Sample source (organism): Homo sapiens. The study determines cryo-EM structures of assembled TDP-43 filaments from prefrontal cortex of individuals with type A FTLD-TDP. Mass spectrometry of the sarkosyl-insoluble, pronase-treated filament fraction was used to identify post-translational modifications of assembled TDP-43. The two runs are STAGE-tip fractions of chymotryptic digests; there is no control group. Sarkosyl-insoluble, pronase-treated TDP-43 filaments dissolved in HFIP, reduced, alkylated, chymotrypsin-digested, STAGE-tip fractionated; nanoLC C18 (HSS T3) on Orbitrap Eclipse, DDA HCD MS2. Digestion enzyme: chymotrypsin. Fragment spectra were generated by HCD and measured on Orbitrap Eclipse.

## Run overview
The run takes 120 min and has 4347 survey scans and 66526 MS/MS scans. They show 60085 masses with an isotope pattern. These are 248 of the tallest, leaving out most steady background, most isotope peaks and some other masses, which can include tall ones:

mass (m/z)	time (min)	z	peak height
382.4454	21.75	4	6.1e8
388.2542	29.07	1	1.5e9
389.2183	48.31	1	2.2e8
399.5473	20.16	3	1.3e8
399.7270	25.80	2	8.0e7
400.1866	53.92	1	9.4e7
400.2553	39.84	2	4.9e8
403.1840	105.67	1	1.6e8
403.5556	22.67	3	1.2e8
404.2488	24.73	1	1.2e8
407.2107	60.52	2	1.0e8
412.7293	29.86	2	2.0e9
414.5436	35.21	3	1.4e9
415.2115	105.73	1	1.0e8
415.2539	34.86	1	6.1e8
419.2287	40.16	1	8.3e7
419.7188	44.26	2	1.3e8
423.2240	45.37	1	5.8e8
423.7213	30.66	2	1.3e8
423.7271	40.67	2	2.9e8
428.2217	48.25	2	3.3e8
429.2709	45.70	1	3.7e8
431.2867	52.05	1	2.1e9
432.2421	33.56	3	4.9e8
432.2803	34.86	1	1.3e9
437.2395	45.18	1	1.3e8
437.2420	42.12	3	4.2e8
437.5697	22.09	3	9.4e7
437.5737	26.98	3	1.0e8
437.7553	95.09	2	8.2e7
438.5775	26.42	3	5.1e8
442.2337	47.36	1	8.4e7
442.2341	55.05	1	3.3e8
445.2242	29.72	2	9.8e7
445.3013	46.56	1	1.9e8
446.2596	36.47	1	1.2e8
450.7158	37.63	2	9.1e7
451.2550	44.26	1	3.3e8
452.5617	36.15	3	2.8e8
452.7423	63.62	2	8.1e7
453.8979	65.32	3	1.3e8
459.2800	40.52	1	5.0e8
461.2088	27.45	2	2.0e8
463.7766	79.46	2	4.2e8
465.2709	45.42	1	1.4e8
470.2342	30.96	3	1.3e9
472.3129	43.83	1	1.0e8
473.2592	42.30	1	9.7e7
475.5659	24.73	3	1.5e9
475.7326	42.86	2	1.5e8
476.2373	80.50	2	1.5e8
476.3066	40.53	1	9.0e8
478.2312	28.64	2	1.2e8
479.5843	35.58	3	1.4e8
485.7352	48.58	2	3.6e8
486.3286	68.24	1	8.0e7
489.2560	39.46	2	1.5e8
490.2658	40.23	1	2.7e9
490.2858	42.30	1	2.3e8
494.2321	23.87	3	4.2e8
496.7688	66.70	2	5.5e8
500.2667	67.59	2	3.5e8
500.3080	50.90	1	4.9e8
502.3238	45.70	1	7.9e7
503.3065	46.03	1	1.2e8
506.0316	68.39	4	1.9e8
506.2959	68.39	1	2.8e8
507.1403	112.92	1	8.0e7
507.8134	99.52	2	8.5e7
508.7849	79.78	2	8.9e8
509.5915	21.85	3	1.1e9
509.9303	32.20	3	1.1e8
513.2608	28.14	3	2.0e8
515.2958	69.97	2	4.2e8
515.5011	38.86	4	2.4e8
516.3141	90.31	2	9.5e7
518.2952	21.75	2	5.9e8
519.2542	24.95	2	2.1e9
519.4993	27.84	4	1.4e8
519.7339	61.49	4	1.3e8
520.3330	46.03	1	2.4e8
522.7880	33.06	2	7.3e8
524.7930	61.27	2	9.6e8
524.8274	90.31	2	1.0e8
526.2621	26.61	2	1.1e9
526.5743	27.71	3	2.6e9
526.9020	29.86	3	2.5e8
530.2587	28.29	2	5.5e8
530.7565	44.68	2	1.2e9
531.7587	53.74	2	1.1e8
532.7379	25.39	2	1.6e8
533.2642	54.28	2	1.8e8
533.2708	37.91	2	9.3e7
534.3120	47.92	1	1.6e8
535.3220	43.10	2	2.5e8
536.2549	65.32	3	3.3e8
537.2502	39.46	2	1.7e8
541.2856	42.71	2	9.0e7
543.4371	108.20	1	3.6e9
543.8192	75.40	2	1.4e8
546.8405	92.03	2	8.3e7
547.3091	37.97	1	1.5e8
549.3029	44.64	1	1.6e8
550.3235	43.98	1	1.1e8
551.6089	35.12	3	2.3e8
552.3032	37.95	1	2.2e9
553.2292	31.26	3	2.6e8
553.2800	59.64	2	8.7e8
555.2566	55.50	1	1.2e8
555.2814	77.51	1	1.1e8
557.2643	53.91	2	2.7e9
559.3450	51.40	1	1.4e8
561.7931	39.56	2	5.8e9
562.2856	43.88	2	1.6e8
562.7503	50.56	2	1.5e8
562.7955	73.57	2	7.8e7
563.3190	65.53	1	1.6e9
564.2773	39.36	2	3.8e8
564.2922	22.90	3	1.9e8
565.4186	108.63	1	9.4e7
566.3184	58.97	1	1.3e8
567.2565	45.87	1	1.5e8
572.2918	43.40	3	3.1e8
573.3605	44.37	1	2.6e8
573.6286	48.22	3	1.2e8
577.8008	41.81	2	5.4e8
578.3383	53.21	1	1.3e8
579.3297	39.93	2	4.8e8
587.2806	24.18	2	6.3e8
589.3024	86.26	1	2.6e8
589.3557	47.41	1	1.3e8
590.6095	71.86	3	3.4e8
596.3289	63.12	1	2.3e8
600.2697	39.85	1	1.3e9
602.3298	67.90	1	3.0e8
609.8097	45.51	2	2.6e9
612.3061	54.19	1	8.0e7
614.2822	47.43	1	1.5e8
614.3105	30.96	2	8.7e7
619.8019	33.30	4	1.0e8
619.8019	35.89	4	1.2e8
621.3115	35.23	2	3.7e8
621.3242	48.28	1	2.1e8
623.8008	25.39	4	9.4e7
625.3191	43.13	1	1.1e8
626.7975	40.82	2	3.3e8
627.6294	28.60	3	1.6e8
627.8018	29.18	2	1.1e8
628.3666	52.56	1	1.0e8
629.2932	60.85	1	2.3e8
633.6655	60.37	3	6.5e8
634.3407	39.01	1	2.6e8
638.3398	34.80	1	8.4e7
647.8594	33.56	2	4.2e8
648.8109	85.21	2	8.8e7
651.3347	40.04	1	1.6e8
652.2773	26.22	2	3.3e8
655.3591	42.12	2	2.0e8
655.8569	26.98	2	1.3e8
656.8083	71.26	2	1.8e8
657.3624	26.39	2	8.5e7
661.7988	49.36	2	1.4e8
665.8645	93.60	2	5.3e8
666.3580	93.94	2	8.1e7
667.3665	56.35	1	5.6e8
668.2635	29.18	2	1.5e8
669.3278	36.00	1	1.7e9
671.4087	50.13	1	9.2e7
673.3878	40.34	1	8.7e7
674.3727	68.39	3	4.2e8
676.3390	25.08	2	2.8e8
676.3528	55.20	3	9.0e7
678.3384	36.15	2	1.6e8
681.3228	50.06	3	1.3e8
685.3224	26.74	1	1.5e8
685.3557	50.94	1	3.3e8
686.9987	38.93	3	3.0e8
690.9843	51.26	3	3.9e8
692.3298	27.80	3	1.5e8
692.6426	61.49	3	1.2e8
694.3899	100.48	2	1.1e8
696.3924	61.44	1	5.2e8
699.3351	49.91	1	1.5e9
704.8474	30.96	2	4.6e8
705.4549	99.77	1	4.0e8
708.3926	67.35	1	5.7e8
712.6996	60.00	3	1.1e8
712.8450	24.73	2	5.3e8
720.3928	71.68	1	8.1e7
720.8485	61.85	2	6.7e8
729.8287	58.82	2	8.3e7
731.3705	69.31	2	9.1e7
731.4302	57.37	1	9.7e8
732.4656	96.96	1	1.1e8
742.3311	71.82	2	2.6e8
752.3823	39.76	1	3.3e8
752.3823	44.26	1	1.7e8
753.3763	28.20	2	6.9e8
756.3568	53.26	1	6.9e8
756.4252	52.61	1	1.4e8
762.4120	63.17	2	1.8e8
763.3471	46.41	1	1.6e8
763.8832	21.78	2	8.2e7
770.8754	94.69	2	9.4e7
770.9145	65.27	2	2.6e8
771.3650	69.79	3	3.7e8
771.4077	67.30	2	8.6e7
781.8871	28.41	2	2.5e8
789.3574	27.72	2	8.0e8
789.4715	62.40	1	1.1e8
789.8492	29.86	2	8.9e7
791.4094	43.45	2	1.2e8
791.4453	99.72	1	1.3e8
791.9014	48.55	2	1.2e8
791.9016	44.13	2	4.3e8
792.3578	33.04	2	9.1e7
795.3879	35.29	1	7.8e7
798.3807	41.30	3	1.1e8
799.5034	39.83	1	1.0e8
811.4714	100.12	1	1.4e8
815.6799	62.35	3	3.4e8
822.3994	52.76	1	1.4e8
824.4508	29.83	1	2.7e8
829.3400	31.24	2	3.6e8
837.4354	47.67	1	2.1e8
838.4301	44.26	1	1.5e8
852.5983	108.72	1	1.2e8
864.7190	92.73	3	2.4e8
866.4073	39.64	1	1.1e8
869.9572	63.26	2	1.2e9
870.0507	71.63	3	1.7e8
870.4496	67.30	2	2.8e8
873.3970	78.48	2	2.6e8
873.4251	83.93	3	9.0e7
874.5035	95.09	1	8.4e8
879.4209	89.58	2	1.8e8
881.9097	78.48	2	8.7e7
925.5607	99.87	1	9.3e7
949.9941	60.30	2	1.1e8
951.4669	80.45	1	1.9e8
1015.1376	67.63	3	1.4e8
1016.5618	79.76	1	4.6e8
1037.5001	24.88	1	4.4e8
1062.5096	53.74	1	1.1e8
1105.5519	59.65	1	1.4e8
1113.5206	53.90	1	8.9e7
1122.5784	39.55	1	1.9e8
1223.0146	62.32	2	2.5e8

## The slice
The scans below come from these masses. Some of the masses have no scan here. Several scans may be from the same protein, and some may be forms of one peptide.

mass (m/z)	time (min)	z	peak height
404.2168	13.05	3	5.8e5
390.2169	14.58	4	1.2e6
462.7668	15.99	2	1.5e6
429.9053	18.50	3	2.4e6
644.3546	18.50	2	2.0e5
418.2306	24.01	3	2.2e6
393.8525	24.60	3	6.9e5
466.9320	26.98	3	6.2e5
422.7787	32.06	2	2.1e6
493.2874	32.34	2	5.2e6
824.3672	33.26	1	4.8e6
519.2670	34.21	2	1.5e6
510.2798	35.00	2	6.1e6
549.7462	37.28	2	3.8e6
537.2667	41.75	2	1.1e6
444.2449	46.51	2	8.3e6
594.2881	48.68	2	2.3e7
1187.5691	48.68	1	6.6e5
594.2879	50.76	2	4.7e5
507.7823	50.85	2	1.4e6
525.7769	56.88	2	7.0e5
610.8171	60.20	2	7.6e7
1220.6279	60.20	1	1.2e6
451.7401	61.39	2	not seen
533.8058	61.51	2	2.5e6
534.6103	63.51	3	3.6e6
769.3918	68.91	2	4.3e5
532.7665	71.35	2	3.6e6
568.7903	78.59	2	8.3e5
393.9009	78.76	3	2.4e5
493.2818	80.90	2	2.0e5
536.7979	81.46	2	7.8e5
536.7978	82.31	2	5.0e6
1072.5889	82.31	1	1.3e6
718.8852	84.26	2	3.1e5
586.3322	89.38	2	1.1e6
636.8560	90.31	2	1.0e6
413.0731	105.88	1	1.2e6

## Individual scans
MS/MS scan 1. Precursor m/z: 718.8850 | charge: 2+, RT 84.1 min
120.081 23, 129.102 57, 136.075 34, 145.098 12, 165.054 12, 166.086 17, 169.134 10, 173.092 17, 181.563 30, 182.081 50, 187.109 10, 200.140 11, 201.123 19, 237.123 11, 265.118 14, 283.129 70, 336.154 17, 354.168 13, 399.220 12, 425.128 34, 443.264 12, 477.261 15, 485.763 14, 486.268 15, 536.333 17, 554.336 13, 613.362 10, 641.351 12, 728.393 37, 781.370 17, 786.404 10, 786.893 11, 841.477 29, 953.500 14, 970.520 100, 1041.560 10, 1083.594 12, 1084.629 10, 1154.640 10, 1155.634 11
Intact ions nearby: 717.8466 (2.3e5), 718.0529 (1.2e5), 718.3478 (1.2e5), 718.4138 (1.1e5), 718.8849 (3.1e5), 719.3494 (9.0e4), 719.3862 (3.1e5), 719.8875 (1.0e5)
Proposed peptide: NSKLGLDIEIATY (0.99)
From: Keratin, type II cuticular Hb6 (KRT86, O43790) (or a close relative)
Fragment ions: y1+ (182.081), y2+ (283.129), y3+ (354.168), b4+ (443.264), b6+ (613.362), b7+ (728.393), b8+ (841.477), b9+ (970.520), b9++ (485.763), b10+ (1083.594), b11+ (1154.640), y2-H2O+ (265.118), y3-H2O+ (336.154), b9-NH3+ (953.500), internal AT-CO (145.098), internal AT (173.092), internal LGLD (399.220), immonium Y (136.075), b9++ isotope (486.268), b11+ isotope (1155.634)

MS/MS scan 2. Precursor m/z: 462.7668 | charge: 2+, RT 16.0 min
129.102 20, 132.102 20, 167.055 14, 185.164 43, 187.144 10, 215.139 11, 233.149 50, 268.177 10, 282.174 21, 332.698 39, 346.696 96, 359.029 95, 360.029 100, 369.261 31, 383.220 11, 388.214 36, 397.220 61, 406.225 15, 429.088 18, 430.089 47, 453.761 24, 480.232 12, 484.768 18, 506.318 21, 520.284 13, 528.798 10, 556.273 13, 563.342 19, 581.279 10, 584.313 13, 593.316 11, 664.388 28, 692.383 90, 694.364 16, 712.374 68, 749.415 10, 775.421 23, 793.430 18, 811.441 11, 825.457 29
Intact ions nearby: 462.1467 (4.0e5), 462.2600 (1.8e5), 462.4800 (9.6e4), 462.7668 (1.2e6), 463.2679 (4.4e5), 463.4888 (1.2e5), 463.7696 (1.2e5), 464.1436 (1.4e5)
Proposed peptide: VIRHGETL (0.99)
From: Keratin, type II cuticular Hb6 (KRT86, O43790) (or a close relative)
Fragment ions: y1+ (132.102), y2+ (233.149), y5+ (556.273), y6+ (712.374), y7+ (825.457), b3+ (369.261), b4+ (506.318), b5+ (563.342), b5++ (282.174), b6+ (692.383), b6++ (346.696), b7+ (793.430), b7++ (397.220), y2-H2O+ (215.139), y6-H2O+ (694.364), b7-H2O+ (775.421), b7-H2O++ (388.214), a2+ (185.164), a6+ (664.388), prec-H2O++ (453.761), internal RHGE (480.232)

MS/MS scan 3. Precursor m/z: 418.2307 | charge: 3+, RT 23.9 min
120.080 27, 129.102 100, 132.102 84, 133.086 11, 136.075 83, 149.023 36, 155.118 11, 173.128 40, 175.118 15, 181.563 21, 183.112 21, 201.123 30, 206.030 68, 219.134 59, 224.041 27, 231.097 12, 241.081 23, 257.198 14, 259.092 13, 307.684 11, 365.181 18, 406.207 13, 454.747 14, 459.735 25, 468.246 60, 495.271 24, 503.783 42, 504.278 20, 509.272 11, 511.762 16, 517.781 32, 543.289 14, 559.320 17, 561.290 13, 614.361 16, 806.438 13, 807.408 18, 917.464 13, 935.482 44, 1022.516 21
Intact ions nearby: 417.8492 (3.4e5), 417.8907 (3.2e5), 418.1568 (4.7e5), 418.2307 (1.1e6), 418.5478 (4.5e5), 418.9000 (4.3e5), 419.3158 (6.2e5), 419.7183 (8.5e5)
Proposed peptide: KKKYEEEVSL (0.90)
From: Keratin, type II cuticular Hb6 (KRT86, O43790) (or a close relative)
Fragment ions: y1+ (132.102), y2+ (219.134), b2+ (257.198), b2++ (129.102), b6+ (806.438), b7+ (935.482), b7++ (468.246), b8++ (517.781), b9++ (561.290), y2-H2O+ (201.123), b7-H2O+ (917.464), b7-NH3++ (459.735), b8-NH3++ (509.272), internal EE-CO (231.097), internal EE-H2O (241.081), internal EE (259.092), immonium Y (136.075)

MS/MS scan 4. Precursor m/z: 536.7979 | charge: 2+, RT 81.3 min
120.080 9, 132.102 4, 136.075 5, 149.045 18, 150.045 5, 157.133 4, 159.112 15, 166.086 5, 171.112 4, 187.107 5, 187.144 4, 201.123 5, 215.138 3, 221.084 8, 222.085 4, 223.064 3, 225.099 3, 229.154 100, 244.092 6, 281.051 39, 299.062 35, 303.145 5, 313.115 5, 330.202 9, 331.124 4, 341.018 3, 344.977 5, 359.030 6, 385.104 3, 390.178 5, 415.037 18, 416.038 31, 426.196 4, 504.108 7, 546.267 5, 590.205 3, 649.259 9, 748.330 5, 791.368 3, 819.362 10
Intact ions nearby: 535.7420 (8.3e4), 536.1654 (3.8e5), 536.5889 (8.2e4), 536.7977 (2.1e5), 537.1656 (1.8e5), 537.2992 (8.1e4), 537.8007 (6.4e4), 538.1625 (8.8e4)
Proposed peptide: SVNESLLTPL (0.25)
From: Keratin, type II cuticular Hb6 (KRT86, O43790) (or a close relative), if the peptide is right
Fragment ions: y1+ (132.102), y2+ (229.154), y3+ (330.202), b2+ (187.107), a2+ (159.112), internal NES-H2O (313.115), internal NES (331.124)

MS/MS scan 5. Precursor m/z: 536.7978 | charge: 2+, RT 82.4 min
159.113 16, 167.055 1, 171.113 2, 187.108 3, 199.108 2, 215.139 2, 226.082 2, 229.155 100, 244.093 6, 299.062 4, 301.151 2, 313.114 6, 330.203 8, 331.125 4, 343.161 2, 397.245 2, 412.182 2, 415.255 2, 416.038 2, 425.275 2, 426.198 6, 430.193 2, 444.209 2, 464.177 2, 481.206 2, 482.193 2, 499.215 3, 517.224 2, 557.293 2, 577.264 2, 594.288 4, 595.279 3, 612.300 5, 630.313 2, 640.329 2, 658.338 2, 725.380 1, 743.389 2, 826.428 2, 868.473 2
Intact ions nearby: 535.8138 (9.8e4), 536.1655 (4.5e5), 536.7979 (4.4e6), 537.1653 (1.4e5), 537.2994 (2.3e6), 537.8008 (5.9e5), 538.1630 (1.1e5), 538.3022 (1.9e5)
Proposed peptide: SVNESLLTPL (0.99)
From: Keratin, type II cuticular Hb6 (KRT86, O43790) (or a close relative)
Fragment ions: y2+ (229.155), y3+ (330.203), b2+ (187.108), b3+ (301.151), b4+ (430.193), b5+ (517.224), b6+ (630.313), b7+ (743.389), y4-H2O+ (425.275), y8-H2O+ (868.473), b4-H2O+ (412.182), b5-H2O+ (499.215), b6-H2O+ (612.300), b7-H2O+ (725.380), b8-H2O+ (826.428), a2+ (159.113), internal TP-CO (171.113), internal TP (199.108), internal LT (215.139), internal NE-H2O (226.082), internal NE (244.093), internal NES-H2O (313.114), internal NES (331.125), internal VNE (343.161), internal SLLT (415.255), internal NESL (444.209)

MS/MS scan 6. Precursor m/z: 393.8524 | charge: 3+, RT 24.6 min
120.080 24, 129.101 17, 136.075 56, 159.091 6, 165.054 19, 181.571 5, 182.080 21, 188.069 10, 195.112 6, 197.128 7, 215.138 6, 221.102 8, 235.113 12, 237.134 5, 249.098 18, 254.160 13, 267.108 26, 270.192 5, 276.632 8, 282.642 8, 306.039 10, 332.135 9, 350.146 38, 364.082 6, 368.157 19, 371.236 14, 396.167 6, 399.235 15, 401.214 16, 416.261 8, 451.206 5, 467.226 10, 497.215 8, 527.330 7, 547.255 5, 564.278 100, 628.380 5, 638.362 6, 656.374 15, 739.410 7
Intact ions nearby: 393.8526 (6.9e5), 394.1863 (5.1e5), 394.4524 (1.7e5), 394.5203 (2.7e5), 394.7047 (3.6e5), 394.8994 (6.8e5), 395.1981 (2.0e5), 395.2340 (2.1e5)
Proposed peptide: EHTFTPREY (0.99)
From: Nck-associated protein 1 (NCKAP1, Q9Y2A7)
Fragment ions: y1+ (182.080), y3+ (467.226), y4+ (564.278), y4++ (282.642), b2+ (267.108), b3+ (368.157), y4-NH3+ (547.255), b2-H2O+ (249.098), b3-H2O+ (350.146), b4-H2O+ (497.215), internal PR (254.160), immonium F (120.080), immonium Y (136.075)

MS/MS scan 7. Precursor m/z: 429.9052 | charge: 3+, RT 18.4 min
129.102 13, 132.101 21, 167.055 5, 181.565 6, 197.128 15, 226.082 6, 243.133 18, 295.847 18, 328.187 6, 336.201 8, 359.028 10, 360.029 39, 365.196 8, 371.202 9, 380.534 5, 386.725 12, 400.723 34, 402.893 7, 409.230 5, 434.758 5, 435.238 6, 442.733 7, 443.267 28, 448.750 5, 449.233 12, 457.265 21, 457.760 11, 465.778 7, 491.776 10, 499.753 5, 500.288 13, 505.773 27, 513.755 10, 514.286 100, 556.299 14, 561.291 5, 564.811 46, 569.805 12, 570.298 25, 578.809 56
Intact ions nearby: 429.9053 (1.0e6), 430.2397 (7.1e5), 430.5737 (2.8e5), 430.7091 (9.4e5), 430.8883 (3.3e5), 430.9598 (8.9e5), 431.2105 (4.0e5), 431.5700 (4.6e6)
Proposed peptide: RRTKEEINEL (0.95)
From: Keratin, type II cuticular Hb6 (KRT86, O43790) (or a close relative)
Fragment ions: y1+ (132.101), b5++ (336.201), b6++ (400.723), b7++ (457.265), b8++ (514.286), b9++ (578.809), y2-H2O+ (243.133), b7-NH3++ (448.750), b8-NH3++ (505.773), b9-H2O++ (569.805), b9-NH3++ (570.298)

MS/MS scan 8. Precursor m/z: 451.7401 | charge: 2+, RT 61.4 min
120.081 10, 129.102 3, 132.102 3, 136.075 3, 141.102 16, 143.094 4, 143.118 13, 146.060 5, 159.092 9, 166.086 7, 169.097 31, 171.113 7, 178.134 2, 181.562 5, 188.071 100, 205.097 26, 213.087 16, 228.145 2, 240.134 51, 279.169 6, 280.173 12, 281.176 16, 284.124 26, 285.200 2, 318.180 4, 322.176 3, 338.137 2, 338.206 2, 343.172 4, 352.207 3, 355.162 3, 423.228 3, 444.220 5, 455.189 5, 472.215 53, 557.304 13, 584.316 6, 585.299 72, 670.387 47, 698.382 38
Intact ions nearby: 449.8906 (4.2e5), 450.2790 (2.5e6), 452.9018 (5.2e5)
Proposed peptide: ARDEIIW (0.99)
From: Nck-associated protein 1 (NCKAP1, Q9Y2A7)
Fragment ions: y1+ (205.097), y2+ (318.180), b2+ (228.145), b3+ (343.172), b4+ (472.215), b5+ (585.299), b6+ (698.382), b4-NH3+ (455.189), a4+ (444.220), a5+ (557.304), a6+ (670.387), immonium W (159.092)

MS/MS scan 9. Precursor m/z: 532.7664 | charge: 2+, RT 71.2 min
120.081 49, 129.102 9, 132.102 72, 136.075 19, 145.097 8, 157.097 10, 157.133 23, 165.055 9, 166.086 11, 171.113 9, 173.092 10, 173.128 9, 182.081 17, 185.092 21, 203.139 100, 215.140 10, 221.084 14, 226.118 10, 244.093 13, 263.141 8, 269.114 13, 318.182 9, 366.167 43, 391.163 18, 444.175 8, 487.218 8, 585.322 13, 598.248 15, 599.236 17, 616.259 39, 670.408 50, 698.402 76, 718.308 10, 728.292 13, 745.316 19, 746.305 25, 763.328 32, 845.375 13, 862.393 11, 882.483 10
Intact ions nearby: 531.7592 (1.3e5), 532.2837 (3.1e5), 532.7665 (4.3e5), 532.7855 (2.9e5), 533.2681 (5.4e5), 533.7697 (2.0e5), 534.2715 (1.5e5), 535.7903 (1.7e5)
Proposed peptide: TAAENEFVAL (0.70); ATAENEFVAL (0.20)
Fragment ions for the first candidate: y1+ (132.102), y2+ (203.139), b2+ (173.092), b5+ (487.218), b6+ (616.259), b7+ (763.328), b8+ (862.393), b3-H2O+ (226.118), b6-H2O+ (598.248), b6-NH3+ (599.236), b7-H2O+ (745.316), b7-NH3+ (746.305), b8-NH3+ (845.375), a2+ (145.097), internal VA (171.113), internal EN (244.093), internal FVA (318.182), internal NEF (391.163), internal AENE (444.175), immonium F (120.081)

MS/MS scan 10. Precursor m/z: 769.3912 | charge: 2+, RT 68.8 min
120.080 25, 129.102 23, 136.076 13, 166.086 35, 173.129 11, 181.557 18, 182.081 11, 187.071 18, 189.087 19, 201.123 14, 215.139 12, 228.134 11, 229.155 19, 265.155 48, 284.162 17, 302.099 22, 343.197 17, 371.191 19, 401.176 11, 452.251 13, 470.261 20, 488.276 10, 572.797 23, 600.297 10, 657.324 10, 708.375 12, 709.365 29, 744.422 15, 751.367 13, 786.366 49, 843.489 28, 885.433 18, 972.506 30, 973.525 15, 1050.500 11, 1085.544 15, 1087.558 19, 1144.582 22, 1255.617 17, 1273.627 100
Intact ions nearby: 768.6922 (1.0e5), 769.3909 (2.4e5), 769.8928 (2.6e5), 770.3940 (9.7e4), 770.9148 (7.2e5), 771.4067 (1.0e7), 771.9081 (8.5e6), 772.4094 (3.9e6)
Proposed peptide: TSLSVKQVEDGEVF (0.99)
From: Nck-associated protein 1 (NCKAP1, Q9Y2A7)
Fragment ions: y1+ (166.086), y2+ (265.155), y9+ (1050.500), b2+ (189.087), b5+ (488.276), b7+ (744.422), b8+ (843.489), b10+ (1087.558), b11+ (1144.582), b11++ (572.797), b12+ (1273.627), b3-H2O+ (284.162), b4-H2O+ (371.191), b5-H2O+ (470.261), b12-H2O+ (1255.617), internal SL-CO (173.129), internal GE (187.071), internal SL (201.123), internal QV (228.134), internal EDG (302.099), immonium F (120.080)

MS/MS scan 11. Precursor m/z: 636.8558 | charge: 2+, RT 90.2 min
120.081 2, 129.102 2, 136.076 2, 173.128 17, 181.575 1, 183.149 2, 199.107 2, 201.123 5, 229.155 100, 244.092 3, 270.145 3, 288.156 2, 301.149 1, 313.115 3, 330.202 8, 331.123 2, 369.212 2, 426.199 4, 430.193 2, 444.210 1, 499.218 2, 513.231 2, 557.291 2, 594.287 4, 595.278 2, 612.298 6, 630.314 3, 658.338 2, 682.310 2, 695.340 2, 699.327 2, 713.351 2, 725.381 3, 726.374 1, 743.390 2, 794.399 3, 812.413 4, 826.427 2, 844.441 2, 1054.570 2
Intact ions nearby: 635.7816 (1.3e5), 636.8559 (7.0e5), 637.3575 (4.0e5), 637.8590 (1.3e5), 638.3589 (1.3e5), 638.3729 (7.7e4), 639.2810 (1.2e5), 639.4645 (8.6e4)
Against scan 5, the neutral mass is about 200.12 Da heavier. The peaks in common include scan 5's y2+ and y3+. Moved by the same mass: that scan's b4+ to 630.314 (b6+ here).
Proposed peptide: TVSVNESLLTPL (0.90)
From: Keratin, type II cuticular Hb6 (KRT86, O43790) (or a close relative)
Fragment ions: y2+ (229.155), y3+ (330.202), b2+ (201.123), b3+ (288.156), b6+ (630.314), y10-H2O+ (1054.570), b3-H2O+ (270.145), b4-H2O+ (369.212), b6-H2O+ (612.298), b7-H2O+ (699.327), b8-H2O+ (812.413), a2+ (173.128), internal TP (199.107), internal NE (244.092), internal SVN (301.149), internal NES-H2O (313.115), internal NES (331.123), internal SVNE (430.193), internal NESL (444.210)

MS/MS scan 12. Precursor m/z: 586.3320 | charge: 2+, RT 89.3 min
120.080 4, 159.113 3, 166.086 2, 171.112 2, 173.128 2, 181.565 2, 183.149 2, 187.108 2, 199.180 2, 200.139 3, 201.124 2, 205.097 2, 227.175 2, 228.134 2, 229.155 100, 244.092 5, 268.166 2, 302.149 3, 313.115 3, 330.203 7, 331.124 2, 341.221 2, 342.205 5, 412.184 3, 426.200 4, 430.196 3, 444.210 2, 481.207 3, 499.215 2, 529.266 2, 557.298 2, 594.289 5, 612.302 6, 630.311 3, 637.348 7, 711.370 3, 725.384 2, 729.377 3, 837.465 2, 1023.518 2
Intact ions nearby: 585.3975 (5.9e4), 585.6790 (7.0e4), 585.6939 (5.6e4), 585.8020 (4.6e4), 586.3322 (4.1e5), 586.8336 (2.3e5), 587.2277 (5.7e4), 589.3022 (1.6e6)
Relative to scan 5, the neutral mass is about 99.07 Da heavier. Shared peaks include scan 5's y2+ and y3+. Moved by the same mass: that scan's b4+ to 529.266 (b5+ here), b6+ to 729.377 (b7+ here).
Proposed peptide: VSVNESLLTPL (0.99)
From: Keratin, type II cuticular Hb6 (KRT86, O43790) (or a close relative)
Fragment ions: y2+ (229.155), y3+ (330.203), b2+ (187.108), b5+ (529.266), b7+ (729.377), b3-H2O+ (268.166), b7-H2O+ (711.370), a2+ (159.113), internal SL-CO (173.128), internal LL-CO (199.180), internal SL (201.124), internal LL (227.175), internal NE (244.092), internal NES-H2O (313.115), internal NES (331.124), internal SVNE (430.196), internal NESL (444.210)

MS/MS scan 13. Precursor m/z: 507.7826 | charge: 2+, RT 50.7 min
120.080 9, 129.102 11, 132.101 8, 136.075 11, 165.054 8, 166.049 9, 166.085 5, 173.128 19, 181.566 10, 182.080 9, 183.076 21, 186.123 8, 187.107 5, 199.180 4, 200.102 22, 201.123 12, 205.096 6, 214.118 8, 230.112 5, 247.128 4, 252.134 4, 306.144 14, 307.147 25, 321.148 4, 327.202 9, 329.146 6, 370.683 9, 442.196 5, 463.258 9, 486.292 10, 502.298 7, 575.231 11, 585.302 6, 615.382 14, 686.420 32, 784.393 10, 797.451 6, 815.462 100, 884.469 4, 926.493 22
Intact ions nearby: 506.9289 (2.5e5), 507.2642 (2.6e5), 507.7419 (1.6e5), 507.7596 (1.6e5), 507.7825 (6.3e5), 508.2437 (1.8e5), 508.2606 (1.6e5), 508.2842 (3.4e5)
Proposed peptide: AQEALRDVL (0.99)
From: Nck-associated protein 1 (NCKAP1, Q9Y2A7)
Fragment ions: y1+ (132.101), y4+ (502.298), y5+ (615.382), y6+ (686.420), y7+ (815.462), b2+ (200.102), b3+ (329.146), b7+ (784.393), y7-H2O+ (797.451), y8-NH3+ (926.493), y8-H2O++ (463.258), b2-NH3+ (183.076)

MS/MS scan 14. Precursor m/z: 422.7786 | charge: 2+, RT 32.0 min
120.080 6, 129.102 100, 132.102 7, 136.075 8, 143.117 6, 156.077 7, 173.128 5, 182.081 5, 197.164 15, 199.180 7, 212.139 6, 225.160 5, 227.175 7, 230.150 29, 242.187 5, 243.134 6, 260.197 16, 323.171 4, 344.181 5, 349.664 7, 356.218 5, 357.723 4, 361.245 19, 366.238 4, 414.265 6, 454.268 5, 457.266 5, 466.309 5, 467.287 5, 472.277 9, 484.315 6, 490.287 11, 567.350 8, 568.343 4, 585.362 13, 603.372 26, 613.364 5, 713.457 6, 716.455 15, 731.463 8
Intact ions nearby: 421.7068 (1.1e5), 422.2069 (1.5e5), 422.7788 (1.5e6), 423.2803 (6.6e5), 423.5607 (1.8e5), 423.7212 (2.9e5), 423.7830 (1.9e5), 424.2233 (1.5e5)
Proposed peptide: KLLETKL (0.99)
From: Keratin, type II cuticular Hb6 (KRT86, O43790) (or a close relative)
Fragment ions: y1+ (132.102), y2+ (260.197), y3+ (361.245), y4+ (490.287), y5+ (603.372), y6+ (716.455), b2+ (242.187), b4+ (484.315), b5+ (585.362), b6+ (713.457), y4-H2O+ (472.277), b2-NH3+ (225.160), b4-NH3+ (467.287), b5-H2O+ (567.350), prec-NH3++ (414.265), internal LET (344.181), internal LLE (356.218), internal LLET (457.266)

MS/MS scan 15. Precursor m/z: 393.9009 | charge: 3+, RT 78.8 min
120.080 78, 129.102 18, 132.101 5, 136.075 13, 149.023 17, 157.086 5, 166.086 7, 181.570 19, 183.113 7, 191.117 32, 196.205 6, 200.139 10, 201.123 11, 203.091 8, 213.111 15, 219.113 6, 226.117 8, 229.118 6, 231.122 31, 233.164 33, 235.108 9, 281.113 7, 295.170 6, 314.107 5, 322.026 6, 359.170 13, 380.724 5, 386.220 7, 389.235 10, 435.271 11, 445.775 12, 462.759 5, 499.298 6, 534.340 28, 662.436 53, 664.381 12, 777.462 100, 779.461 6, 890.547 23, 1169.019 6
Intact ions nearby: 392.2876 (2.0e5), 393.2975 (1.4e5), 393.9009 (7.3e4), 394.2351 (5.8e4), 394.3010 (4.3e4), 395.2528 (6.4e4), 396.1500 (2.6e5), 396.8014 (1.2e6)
Proposed peptide: AAFIDKVRFL (0.99)
From: Keratin, type II cuticular Hb6 (KRT86, O43790) (or a close relative)
Fragment ions: y1+ (132.101), y3+ (435.271), y4+ (534.340), y5+ (662.436), y6+ (777.462), y6++ (389.235), y7+ (890.547), y7++ (445.775), y6-NH3++ (380.724), internal AF-CO (191.117), internal ID-CO (201.123), internal AF (219.113), internal ID (229.118), internal DKVR (499.298), immonium F (120.080)

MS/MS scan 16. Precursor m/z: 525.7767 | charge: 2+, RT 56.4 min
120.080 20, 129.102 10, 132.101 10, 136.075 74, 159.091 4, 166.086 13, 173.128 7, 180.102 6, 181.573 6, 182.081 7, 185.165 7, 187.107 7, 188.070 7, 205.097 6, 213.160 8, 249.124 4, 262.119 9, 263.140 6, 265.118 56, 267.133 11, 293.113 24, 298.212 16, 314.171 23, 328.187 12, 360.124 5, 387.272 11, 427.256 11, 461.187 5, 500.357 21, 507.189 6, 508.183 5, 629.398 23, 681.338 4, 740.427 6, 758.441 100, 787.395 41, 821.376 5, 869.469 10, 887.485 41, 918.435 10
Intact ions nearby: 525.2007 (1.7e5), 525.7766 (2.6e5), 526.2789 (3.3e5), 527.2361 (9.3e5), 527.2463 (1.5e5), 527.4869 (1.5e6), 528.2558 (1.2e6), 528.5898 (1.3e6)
Proposed peptide: YEEEIRVL (0.99)
From: Keratin, type II cuticular Hb6 (KRT86, O43790) (or a close relative)
Fragment ions: y1+ (132.101), y3+ (387.272), y4+ (500.357), y5+ (629.398), y6+ (758.441), y7+ (887.485), b2+ (293.113), y2-H2O+ (213.160), y6-H2O+ (740.427), y7-H2O+ (869.469), a2+ (265.118), immonium Y (136.075)

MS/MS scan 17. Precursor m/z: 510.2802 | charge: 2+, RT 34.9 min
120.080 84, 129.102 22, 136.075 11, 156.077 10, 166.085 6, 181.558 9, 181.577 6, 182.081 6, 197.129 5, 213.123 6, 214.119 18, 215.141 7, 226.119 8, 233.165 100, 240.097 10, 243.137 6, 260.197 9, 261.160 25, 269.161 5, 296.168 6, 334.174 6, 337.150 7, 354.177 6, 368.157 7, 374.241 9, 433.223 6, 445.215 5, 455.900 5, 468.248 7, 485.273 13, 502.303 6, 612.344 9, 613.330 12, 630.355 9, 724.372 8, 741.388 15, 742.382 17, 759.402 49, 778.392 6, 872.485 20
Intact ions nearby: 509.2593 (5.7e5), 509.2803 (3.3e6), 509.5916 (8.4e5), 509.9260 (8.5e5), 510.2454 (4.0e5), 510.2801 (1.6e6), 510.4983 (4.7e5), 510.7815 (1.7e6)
Proposed peptide: FLEQQNKL (0.99)
From: Keratin, type II cuticular Hb6 (KRT86, O43790) (or a close relative)
Fragment ions: y2+ (260.197), y3+ (374.241), y4+ (502.303), y5+ (630.355), y6+ (759.402), y7+ (872.485), b2+ (261.160), y4-NH3+ (485.273), y4-NH3++ (243.137), y5-NH3+ (613.330), y6-H2O+ (741.388), y6-NH3+ (742.382), a2+ (233.165), immonium F (120.080)

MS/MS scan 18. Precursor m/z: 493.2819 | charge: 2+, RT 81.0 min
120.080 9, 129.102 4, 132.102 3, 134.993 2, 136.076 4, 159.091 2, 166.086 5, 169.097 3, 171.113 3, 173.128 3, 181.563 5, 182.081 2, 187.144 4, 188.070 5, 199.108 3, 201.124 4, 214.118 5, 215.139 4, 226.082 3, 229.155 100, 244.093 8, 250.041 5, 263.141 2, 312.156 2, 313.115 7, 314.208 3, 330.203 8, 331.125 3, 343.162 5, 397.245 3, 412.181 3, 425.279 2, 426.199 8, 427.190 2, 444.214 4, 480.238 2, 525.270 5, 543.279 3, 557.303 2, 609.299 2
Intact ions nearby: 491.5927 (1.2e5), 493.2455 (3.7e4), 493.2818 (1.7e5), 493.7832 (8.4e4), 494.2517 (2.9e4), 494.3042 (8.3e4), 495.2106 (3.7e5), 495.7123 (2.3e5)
Against scan 5, the neutral mass is about 87.03 Da lighter. Shared peaks include that scan's y2+ and y3+. Moved by the same mass: scan 5's b3+ to 214.118 (b2+ here), b4+ to 343.162 (b3+ here), b6+ to 543.279 (b5+ here).
Proposed peptide: VNESLLTPL (0.99)
From: Keratin, type II cuticular Hb6 (KRT86, O43790) (or a close relative)
Fragment ions: y1+ (132.102), y2+ (229.155), y3+ (330.203), b2+ (214.118), b3+ (343.162), b5+ (543.279), y4-H2O+ (425.279), b4-H2O+ (412.181), b5-H2O+ (525.270), internal TP-CO (171.113), internal SL-CO (173.128), internal LT-CO (187.144), internal TP (199.108), internal SL (201.124), internal LT (215.139), internal NE-H2O (226.082), internal NE (244.093), internal NES-H2O (313.115), internal SLL (314.208), internal NES (331.125)

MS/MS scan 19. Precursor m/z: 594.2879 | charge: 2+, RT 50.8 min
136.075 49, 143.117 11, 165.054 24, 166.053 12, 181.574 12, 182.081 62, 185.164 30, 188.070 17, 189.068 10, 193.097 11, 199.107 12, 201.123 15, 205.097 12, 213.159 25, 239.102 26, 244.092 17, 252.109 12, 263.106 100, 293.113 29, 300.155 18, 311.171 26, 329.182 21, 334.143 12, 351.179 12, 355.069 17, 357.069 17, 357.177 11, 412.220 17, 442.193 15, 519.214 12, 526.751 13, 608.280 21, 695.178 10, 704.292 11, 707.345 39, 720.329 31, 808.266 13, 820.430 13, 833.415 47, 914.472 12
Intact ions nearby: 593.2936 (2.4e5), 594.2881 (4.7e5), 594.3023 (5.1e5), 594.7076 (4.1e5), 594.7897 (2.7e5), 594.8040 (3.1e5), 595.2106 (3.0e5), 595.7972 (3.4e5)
Proposed peptide: NHVQEVLEGY (0.99)
From: Keratin, type II cuticular Hb6 (KRT86, O43790) (or a close relative)
Fragment ions: y1+ (182.081), y2+ (239.102), b2+ (252.109), b3+ (351.179), b5+ (608.280), b6+ (707.345), b7+ (820.430), internal LEG (300.155), internal VQE (357.177), immonium Y (136.075)

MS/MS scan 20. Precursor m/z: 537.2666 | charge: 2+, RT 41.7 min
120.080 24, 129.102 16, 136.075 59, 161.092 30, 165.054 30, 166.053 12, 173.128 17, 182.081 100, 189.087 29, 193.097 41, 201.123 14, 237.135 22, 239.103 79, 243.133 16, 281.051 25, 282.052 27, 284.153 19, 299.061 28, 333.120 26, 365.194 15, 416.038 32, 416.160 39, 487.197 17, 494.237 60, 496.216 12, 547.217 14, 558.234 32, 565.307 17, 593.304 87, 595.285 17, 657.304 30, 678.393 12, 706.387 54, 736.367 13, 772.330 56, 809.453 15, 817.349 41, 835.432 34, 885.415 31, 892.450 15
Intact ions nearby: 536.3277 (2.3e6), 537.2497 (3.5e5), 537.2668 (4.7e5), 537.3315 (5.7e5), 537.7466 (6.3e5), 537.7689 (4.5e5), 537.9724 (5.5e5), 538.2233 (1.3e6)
Compared with scan 19, the neutral mass is about 114.04 Da lighter. Recurring here: that scan's y1+ and y2+. Shifted by that mass: that scan's b3+ to 237.135 (b2+ here), b5+ to 494.237 (b4+ here), b6+ to 593.304 (b5+ here), b7+ to 706.387 (b6+ here).
Proposed peptide: HVQEVLEGY (0.99)
From: Keratin, type II cuticular Hb6 (KRT86, O43790) (or a close relative)
Fragment ions: y1+ (182.081), y2+ (239.103), b2+ (237.135), b3+ (365.194), b4+ (494.237), b5+ (593.304), b6+ (706.387), b7+ (835.432), b8+ (892.450), a5+ (565.307), a6+ (678.393), internal LE (243.133), immonium Y (136.075)

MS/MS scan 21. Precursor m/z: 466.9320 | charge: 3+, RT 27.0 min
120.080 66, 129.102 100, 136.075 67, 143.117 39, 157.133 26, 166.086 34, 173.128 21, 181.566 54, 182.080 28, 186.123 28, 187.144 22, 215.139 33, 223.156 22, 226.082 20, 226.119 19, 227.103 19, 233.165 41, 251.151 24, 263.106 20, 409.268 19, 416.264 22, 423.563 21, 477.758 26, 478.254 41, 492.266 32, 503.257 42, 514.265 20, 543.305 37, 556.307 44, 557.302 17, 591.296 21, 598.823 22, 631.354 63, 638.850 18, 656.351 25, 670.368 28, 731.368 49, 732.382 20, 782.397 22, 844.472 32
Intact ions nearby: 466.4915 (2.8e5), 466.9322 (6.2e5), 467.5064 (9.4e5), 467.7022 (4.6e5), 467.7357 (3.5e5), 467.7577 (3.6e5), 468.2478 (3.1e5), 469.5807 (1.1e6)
Proposed peptide: RRLLEGEEQRL (0.90)
From: Keratin, type II cuticular Hb6 (KRT86, O43790) (or a close relative)
Fragment ions: y3+ (416.264), y6+ (731.368), b8++ (492.266), b9++ (556.307), y8-H2O++ (478.254), b3-NH3+ (409.268)

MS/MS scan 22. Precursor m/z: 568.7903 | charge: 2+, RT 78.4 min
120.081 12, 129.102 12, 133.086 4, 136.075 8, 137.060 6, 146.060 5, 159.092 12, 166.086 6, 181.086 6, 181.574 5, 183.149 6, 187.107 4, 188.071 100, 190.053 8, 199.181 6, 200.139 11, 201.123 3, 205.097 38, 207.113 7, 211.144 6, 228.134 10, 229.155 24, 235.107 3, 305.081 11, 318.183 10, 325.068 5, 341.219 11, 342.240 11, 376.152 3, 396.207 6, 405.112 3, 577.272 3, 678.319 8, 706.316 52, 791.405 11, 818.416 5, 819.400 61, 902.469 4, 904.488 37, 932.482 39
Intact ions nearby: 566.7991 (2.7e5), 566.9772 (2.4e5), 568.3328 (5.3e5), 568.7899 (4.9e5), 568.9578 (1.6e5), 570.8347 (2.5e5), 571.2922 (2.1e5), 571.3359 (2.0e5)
Against scan 8, the neutral mass is about 234.10 Da heavier. Recurring here: that scan's y1+ and y2+. Moved by the same mass: that scan's b3+ to 577.272 (b5+ here), b4+ to 706.316 (b6+ here), b5+ to 819.400 (b7+ here), b6+ to 932.482 (b8+ here).
Proposed peptide: SFARDEIIW (0.99)
From: Nck-associated protein 1 (NCKAP1, Q9Y2A7)
Fragment ions: y1+ (205.097), y2+ (318.183), y7+ (902.469), b2+ (235.107), b5+ (577.272), b6+ (706.316), b7+ (819.400), b8+ (932.482), a2+ (207.113), a6+ (678.319), a7+ (791.405), a8+ (904.488), immonium F (120.081), immonium W (159.092)

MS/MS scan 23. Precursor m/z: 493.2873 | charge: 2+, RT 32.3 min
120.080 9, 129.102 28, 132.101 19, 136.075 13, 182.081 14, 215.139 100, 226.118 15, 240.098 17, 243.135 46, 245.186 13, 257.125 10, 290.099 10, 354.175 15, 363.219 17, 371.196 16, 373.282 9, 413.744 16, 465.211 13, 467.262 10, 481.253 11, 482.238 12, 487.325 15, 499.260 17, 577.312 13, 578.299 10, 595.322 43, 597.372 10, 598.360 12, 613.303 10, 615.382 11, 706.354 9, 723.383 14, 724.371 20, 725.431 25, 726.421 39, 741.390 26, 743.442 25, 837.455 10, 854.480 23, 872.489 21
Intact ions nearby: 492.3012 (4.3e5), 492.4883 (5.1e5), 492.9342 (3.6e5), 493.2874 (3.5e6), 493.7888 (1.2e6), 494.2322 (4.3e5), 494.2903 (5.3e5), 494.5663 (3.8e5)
Proposed peptide: LEQQNKLL (0.99)
From: Keratin, type II cuticular Hb6 (KRT86, O43790) (or a close relative)
Fragment ions: y1+ (132.101), y2+ (245.186), y3+ (373.282), y4+ (487.325), y5+ (615.382), y6+ (743.442), y7+ (872.489), b2+ (243.135), b3+ (371.196), b4+ (499.260), b5+ (613.303), b6+ (741.390), b7+ (854.480), y5-NH3+ (598.360), y6-NH3+ (726.421), b6-H2O+ (723.383), b6-NH3+ (724.371), b7-NH3+ (837.455), a2+ (215.139), internal QQ (257.125)

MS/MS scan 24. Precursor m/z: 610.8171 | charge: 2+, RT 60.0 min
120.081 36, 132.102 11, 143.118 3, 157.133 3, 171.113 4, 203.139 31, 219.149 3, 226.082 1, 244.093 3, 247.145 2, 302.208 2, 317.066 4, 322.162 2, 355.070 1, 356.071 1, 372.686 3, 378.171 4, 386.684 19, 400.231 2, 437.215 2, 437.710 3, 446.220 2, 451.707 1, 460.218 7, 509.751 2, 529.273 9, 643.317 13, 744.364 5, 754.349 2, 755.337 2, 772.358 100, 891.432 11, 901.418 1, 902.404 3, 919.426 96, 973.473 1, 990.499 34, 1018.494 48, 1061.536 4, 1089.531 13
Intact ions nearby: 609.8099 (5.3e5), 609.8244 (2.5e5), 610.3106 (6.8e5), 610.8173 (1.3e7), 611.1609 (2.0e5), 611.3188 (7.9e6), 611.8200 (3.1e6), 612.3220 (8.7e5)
Proposed peptide: RATAENEFVAL (0.85); RTAAENEFVAL (0.10)
From: Keratin, type II cuticular Hb6 (KRT86, O43790) (or a close relative)
Fragment ions for the first candidate: y1+ (132.102), y2+ (203.139), y3+ (302.208), b4+ (400.231), b5+ (529.273), b6+ (643.317), b6++ (322.162), b7+ (772.358), b7++ (386.684), b8+ (919.426), b8++ (460.218), b9+ (1018.494), b9++ (509.751), b10+ (1089.531), b7-H2O+ (754.349), b7-NH3+ (755.337), b7-NH3++ (378.171), b8-H2O+ (901.418), b8-NH3+ (902.404), b8-NH3++ (451.707), a7+ (744.364), a8+ (891.432), a9+ (990.499), a10+ (1061.536), internal VA-CO (143.118), internal VA (171.113), internal FV-CO (219.149), internal EN-H2O (226.082), internal EN (244.093), internal FV (247.145), immonium F (120.081)

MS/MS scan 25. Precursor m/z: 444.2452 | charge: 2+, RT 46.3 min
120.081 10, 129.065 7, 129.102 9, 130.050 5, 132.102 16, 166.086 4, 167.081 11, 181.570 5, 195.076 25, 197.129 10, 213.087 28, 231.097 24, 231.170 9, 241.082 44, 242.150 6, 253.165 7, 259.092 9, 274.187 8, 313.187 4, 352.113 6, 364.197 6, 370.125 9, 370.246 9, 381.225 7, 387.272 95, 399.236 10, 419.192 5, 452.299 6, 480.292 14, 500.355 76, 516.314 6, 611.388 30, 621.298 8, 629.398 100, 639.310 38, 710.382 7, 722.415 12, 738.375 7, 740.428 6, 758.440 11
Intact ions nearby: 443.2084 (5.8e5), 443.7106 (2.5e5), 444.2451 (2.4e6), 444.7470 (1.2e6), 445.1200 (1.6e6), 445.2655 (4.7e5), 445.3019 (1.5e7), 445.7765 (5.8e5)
Relative to scan 16, this peptide measures about 163.06 Da lighter. Recurring here: that scan's y1+, y3+, y4+, y5+ and y6+.
Proposed peptide: EEEIRVL (0.99)
From: Keratin, type II cuticular Hb6 (KRT86, O43790) (or a close relative)
Fragment ions: y1+ (132.102), y2+ (231.170), y3+ (387.272), y4+ (500.355), y5+ (629.398), y6+ (758.440), b2+ (259.092), y3-NH3+ (370.246), y5-H2O+ (611.388), y6-H2O+ (740.428), b2-H2O+ (241.082), b3-H2O+ (370.125), b5-H2O+ (639.310), b6-H2O+ (738.375), a2+ (231.097), internal EIR-H2O (381.225), internal EIR (399.236)

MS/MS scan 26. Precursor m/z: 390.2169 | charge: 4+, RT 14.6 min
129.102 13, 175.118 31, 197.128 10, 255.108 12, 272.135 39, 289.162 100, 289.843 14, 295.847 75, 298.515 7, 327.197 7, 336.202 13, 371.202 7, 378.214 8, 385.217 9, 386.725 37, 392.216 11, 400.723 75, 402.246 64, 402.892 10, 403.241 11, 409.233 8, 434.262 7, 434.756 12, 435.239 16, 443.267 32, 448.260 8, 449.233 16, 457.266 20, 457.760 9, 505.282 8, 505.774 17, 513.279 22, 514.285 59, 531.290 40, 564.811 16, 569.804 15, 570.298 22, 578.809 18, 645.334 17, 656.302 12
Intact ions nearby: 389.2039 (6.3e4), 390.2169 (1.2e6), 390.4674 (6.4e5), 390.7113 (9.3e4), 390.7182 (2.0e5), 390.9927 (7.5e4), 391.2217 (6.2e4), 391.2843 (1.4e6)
Against scan 7, the neutral mass is about 270.14 Da heavier. Shared peaks include that scan's b5++, b6++, b7++, b8++ and b9++. Moved by the same mass: scan 7's y1+ to 402.246 (y3+ here).
Proposed peptide: RRTKEEINELNR (0.99)
From: Keratin, type II cuticular Hb6 (KRT86, O43790) (or a close relative)
Fragment ions: y1+ (175.118), y2+ (289.162), y3+ (402.246), y4+ (531.290), y5+ (645.334), b5++ (336.202), b6++ (400.723), b7++ (457.266), b8++ (514.285), b9++ (578.809), y2-NH3+ (272.135), y3-NH3+ (385.217), y4-H2O+ (513.279), y6-NH3++ (371.202), b5-H2O++ (327.197), b7-H2O++ (448.260), b8-H2O++ (505.282), b8-NH3++ (505.774), b9-H2O++ (569.804), b9-NH3++ (570.298)

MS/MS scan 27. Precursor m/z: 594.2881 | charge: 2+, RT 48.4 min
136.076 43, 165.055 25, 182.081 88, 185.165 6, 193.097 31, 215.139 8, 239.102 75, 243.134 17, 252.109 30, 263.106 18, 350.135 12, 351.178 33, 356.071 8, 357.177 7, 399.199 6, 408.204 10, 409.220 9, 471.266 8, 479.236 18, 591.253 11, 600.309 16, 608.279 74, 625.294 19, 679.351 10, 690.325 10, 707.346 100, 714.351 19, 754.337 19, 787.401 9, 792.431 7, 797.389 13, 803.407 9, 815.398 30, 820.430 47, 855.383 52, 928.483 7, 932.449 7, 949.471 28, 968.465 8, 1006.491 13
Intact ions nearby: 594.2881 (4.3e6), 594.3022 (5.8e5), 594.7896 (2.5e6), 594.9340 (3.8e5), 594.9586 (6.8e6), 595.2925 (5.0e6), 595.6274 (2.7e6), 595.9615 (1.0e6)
The same precursor as scan 19, but 2 min earlier. Recurring here: scan 19's b2+, b3+, b5+, b6+, b7+, y1+ and y2+.
Proposed peptide: NHVQEVLEGY (0.99)
From: Keratin, type II cuticular Hb6 (KRT86, O43790) (or a close relative)
Fragment ions: y1+ (182.081), y2+ (239.102), b2+ (252.109), b3+ (351.178), b4+ (479.236), b5+ (608.279), b6+ (707.346), b7+ (820.430), b8+ (949.471), b9+ (1006.491), y3-H2O+ (350.135), b5-NH3+ (591.253), b6-NH3+ (690.325), b7-NH3+ (803.407), b8-NH3+ (932.449), a6+ (679.351), a7+ (792.431), internal LE-CO (215.139), internal LE (243.134), internal VQE (357.177), immonium Y (136.076)

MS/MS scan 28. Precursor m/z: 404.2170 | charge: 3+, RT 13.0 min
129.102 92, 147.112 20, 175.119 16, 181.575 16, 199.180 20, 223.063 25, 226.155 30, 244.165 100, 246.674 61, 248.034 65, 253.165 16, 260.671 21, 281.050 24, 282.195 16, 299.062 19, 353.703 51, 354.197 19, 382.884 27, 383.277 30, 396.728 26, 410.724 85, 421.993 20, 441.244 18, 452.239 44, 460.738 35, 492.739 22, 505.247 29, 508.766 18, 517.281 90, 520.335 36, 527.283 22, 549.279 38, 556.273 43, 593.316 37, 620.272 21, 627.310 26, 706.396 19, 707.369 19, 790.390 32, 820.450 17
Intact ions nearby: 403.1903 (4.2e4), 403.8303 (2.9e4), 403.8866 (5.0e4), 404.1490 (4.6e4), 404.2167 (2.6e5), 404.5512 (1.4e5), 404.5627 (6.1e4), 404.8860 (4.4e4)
Proposed peptide: LLRHADNM[+15.9949]PK (0.99)
From: Nck-associated protein 1 (NCKAP1, Q9Y2A7)
Fragment ions: y1+ (147.112), y2+ (244.165), y4+ (505.247), y5+ (620.272), y8++ (492.739), y9++ (549.279), b3+ (383.277), b4+ (520.335), b4++ (260.671), b6+ (706.396), b6++ (353.703), b7+ (820.450), b7++ (410.724), y1-H2O+ (129.102), y2-H2O+ (226.155), y4-CH4SO+ (441.244), y5-CH4SO+ (556.273), y6-CH4SO+ (627.310), y8-CH4SO++ (460.738), y9-CH4SO++ (517.281), a2+ (199.180), prec-CH4SO+++ (382.884)

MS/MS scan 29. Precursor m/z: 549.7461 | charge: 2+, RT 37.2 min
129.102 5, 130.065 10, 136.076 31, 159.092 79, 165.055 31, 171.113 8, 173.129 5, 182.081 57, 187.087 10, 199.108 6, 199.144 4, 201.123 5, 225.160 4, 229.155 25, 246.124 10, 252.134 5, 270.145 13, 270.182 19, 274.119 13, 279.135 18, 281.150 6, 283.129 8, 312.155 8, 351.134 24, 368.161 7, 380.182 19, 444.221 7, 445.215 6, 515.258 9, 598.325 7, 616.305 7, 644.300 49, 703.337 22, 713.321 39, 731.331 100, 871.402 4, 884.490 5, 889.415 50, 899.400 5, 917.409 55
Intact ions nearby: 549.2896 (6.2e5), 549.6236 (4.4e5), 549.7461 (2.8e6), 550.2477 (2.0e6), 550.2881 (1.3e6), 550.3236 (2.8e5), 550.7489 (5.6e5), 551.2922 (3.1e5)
Proposed peptide: SRAEAESWY (0.99)
From: Keratin, type II cuticular Hb6 (KRT86, O43790) (or a close relative)
Fragment ions: y1+ (182.081), y2+ (368.161), b4+ (444.221), b5+ (515.258), b6+ (644.300), b7+ (731.331), b8+ (917.409), b7-H2O+ (713.321), b8-H2O+ (899.400), a6+ (616.305), a7+ (703.337), a8+ (889.415), internal SW-CO (246.124), internal SW (274.119), immonium Y (136.076), immonium W (159.092)

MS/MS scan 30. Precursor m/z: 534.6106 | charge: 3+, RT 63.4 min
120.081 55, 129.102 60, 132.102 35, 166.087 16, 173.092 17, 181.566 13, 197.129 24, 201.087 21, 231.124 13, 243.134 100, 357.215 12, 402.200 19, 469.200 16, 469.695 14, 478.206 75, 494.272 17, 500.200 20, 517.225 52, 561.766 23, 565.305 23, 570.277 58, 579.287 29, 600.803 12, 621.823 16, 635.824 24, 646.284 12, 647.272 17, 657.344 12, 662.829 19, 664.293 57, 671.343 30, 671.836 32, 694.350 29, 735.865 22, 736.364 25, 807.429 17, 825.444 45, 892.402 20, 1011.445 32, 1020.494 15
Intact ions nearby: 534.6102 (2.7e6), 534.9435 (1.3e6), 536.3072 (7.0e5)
Proposed peptide: KSADDFIDKHIAEL (0.99)
From: Nck-associated protein 1 (NCKAP1, Q9Y2A7)
Fragment ions: y1+ (132.102), y7+ (825.444), b4+ (402.200), b5+ (517.225), b6+ (664.293), b8+ (892.402), b9+ (1020.494), b10++ (579.287), b11++ (635.824), b12++ (671.343), b13++ (735.865), y2-H2O+ (243.134), y7-H2O+ (807.429), b5-NH3+ (500.200), b6-H2O+ (646.284), b6-NH3+ (647.272), b10-H2O++ (570.277), b12-NH3++ (662.829), internal AE-CO (173.092), internal AE (201.087), internal IDK (357.215), internal IDKH (494.272), immonium F (120.081), b13++ isotope (736.364)

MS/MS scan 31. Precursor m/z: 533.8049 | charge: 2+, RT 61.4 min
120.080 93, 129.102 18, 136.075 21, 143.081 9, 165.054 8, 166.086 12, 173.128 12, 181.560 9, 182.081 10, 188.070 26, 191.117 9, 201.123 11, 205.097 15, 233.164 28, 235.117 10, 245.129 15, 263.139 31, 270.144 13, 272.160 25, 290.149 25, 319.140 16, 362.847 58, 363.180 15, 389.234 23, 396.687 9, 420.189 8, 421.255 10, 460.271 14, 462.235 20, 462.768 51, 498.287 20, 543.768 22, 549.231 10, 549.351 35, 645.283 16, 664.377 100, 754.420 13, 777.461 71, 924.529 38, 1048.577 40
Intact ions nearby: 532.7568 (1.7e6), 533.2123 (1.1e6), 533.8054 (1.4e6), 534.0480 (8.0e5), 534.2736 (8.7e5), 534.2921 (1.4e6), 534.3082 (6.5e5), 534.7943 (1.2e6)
Relative to scan 15, the neutral mass is about 113.09 Da lighter. Shifted by that mass, divided by the ion's charge: that scan's y4+ to 421.255 (y3+ here), y5+ to 549.351 (y4+ here), y6+ to 664.377 (y5+ here), y7+ to 777.461 (y6+ here), y7++ to 389.234 (y6++ here).
Proposed peptide: AAFIDKVRF (0.99)
From: Keratin, type II cuticular Hb6 (KRT86, O43790) (or a close relative)
Fragment ions: y1+ (166.086), y3+ (421.255), y4+ (549.351), y5+ (664.377), y6+ (777.461), y6++ (389.234), y7+ (924.529), y7++ (462.768), y8++ (498.287), b2+ (143.081), b3+ (290.149), immonium F (120.080)

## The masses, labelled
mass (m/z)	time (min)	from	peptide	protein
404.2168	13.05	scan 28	LLRHADNM[+15.9949]PK	NCKAP1
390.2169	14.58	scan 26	RRTKEEINELNR	KRT86 (or a close relative)
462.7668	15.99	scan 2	VIRHGETL	KRT86 (or a close relative)
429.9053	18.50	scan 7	RRTKEEINEL	KRT86 (or a close relative)
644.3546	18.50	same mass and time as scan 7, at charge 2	RRTKEEINEL	KRT86 (or a close relative)
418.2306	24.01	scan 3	KKKYEEEVSL	KRT86 (or a close relative)
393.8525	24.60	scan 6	EHTFTPREY	NCKAP1
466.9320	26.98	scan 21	RRLLEGEEQRL	KRT86 (or a close relative)
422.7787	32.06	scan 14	KLLETKL	KRT86 (or a close relative)
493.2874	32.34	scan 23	LEQQNKLL	KRT86 (or a close relative)
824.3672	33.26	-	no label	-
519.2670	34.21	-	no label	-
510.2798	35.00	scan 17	FLEQQNKL	KRT86 (or a close relative)
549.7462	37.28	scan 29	SRAEAESWY	KRT86 (or a close relative)
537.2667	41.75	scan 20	HVQEVLEGY	KRT86 (or a close relative)
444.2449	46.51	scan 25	EEEIRVL	KRT86 (or a close relative)
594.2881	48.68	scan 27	NHVQEVLEGY	KRT86 (or a close relative)
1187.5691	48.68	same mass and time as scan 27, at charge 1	NHVQEVLEGY	KRT86 (or a close relative)
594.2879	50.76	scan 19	NHVQEVLEGY	KRT86 (or a close relative)
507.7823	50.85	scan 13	AQEALRDVL	NCKAP1
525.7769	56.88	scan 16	YEEEIRVL	KRT86 (or a close relative)
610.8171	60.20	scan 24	RATAENEFVAL	KRT86 (or a close relative)
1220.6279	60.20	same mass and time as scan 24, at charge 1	RATAENEFVAL	KRT86 (or a close relative)
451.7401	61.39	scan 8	ARDEIIW	NCKAP1
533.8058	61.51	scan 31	AAFIDKVRF	KRT86 (or a close relative)
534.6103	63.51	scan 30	KSADDFIDKHIAEL	NCKAP1
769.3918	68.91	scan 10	TSLSVKQVEDGEVF	NCKAP1
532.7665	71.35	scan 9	TAAENEFVAL (uncertain)	-
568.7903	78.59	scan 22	SFARDEIIW	NCKAP1
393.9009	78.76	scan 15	AAFIDKVRFL	KRT86 (or a close relative)
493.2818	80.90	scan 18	VNESLLTPL	KRT86 (or a close relative)
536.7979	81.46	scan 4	SVNESLLTPL (only a guess)	KRT86 (or a close relative), if the peptide is right
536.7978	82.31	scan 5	SVNESLLTPL	KRT86 (or a close relative)
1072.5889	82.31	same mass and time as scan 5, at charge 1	SVNESLLTPL	KRT86 (or a close relative)
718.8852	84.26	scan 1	NSKLGLDIEIATY	KRT86 (or a close relative)
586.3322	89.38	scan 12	VSVNESLLTPL	KRT86 (or a close relative)
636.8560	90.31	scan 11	TVSVNESLLTPL	KRT86 (or a close relative)
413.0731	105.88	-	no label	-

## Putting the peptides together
- Scans 1, 2, 3, 5, 7, 11, 12, 14, 15, 16, 17, 18, 19, 20, 21, 23, 24, 25, 26, 27, 29 and 31: 21 peptides of Keratin, type II cuticular Hb6 (KRT86, O43790). These scans cover residues 80-91, 118-138, 181-211, 243-250, 289-297, 308-327 and 394-417 of its 486 residues. Each could also come from a close relative. Scan 4 may belong here too.
- Scans 6, 8, 10, 13, 22, 28 and 30: 7 peptides of Nck-associated protein 1 (NCKAP1, Q9Y2A7). These scans cover residues 376-408, 468-481, 699-707 and 920-928 of its 1128 residues.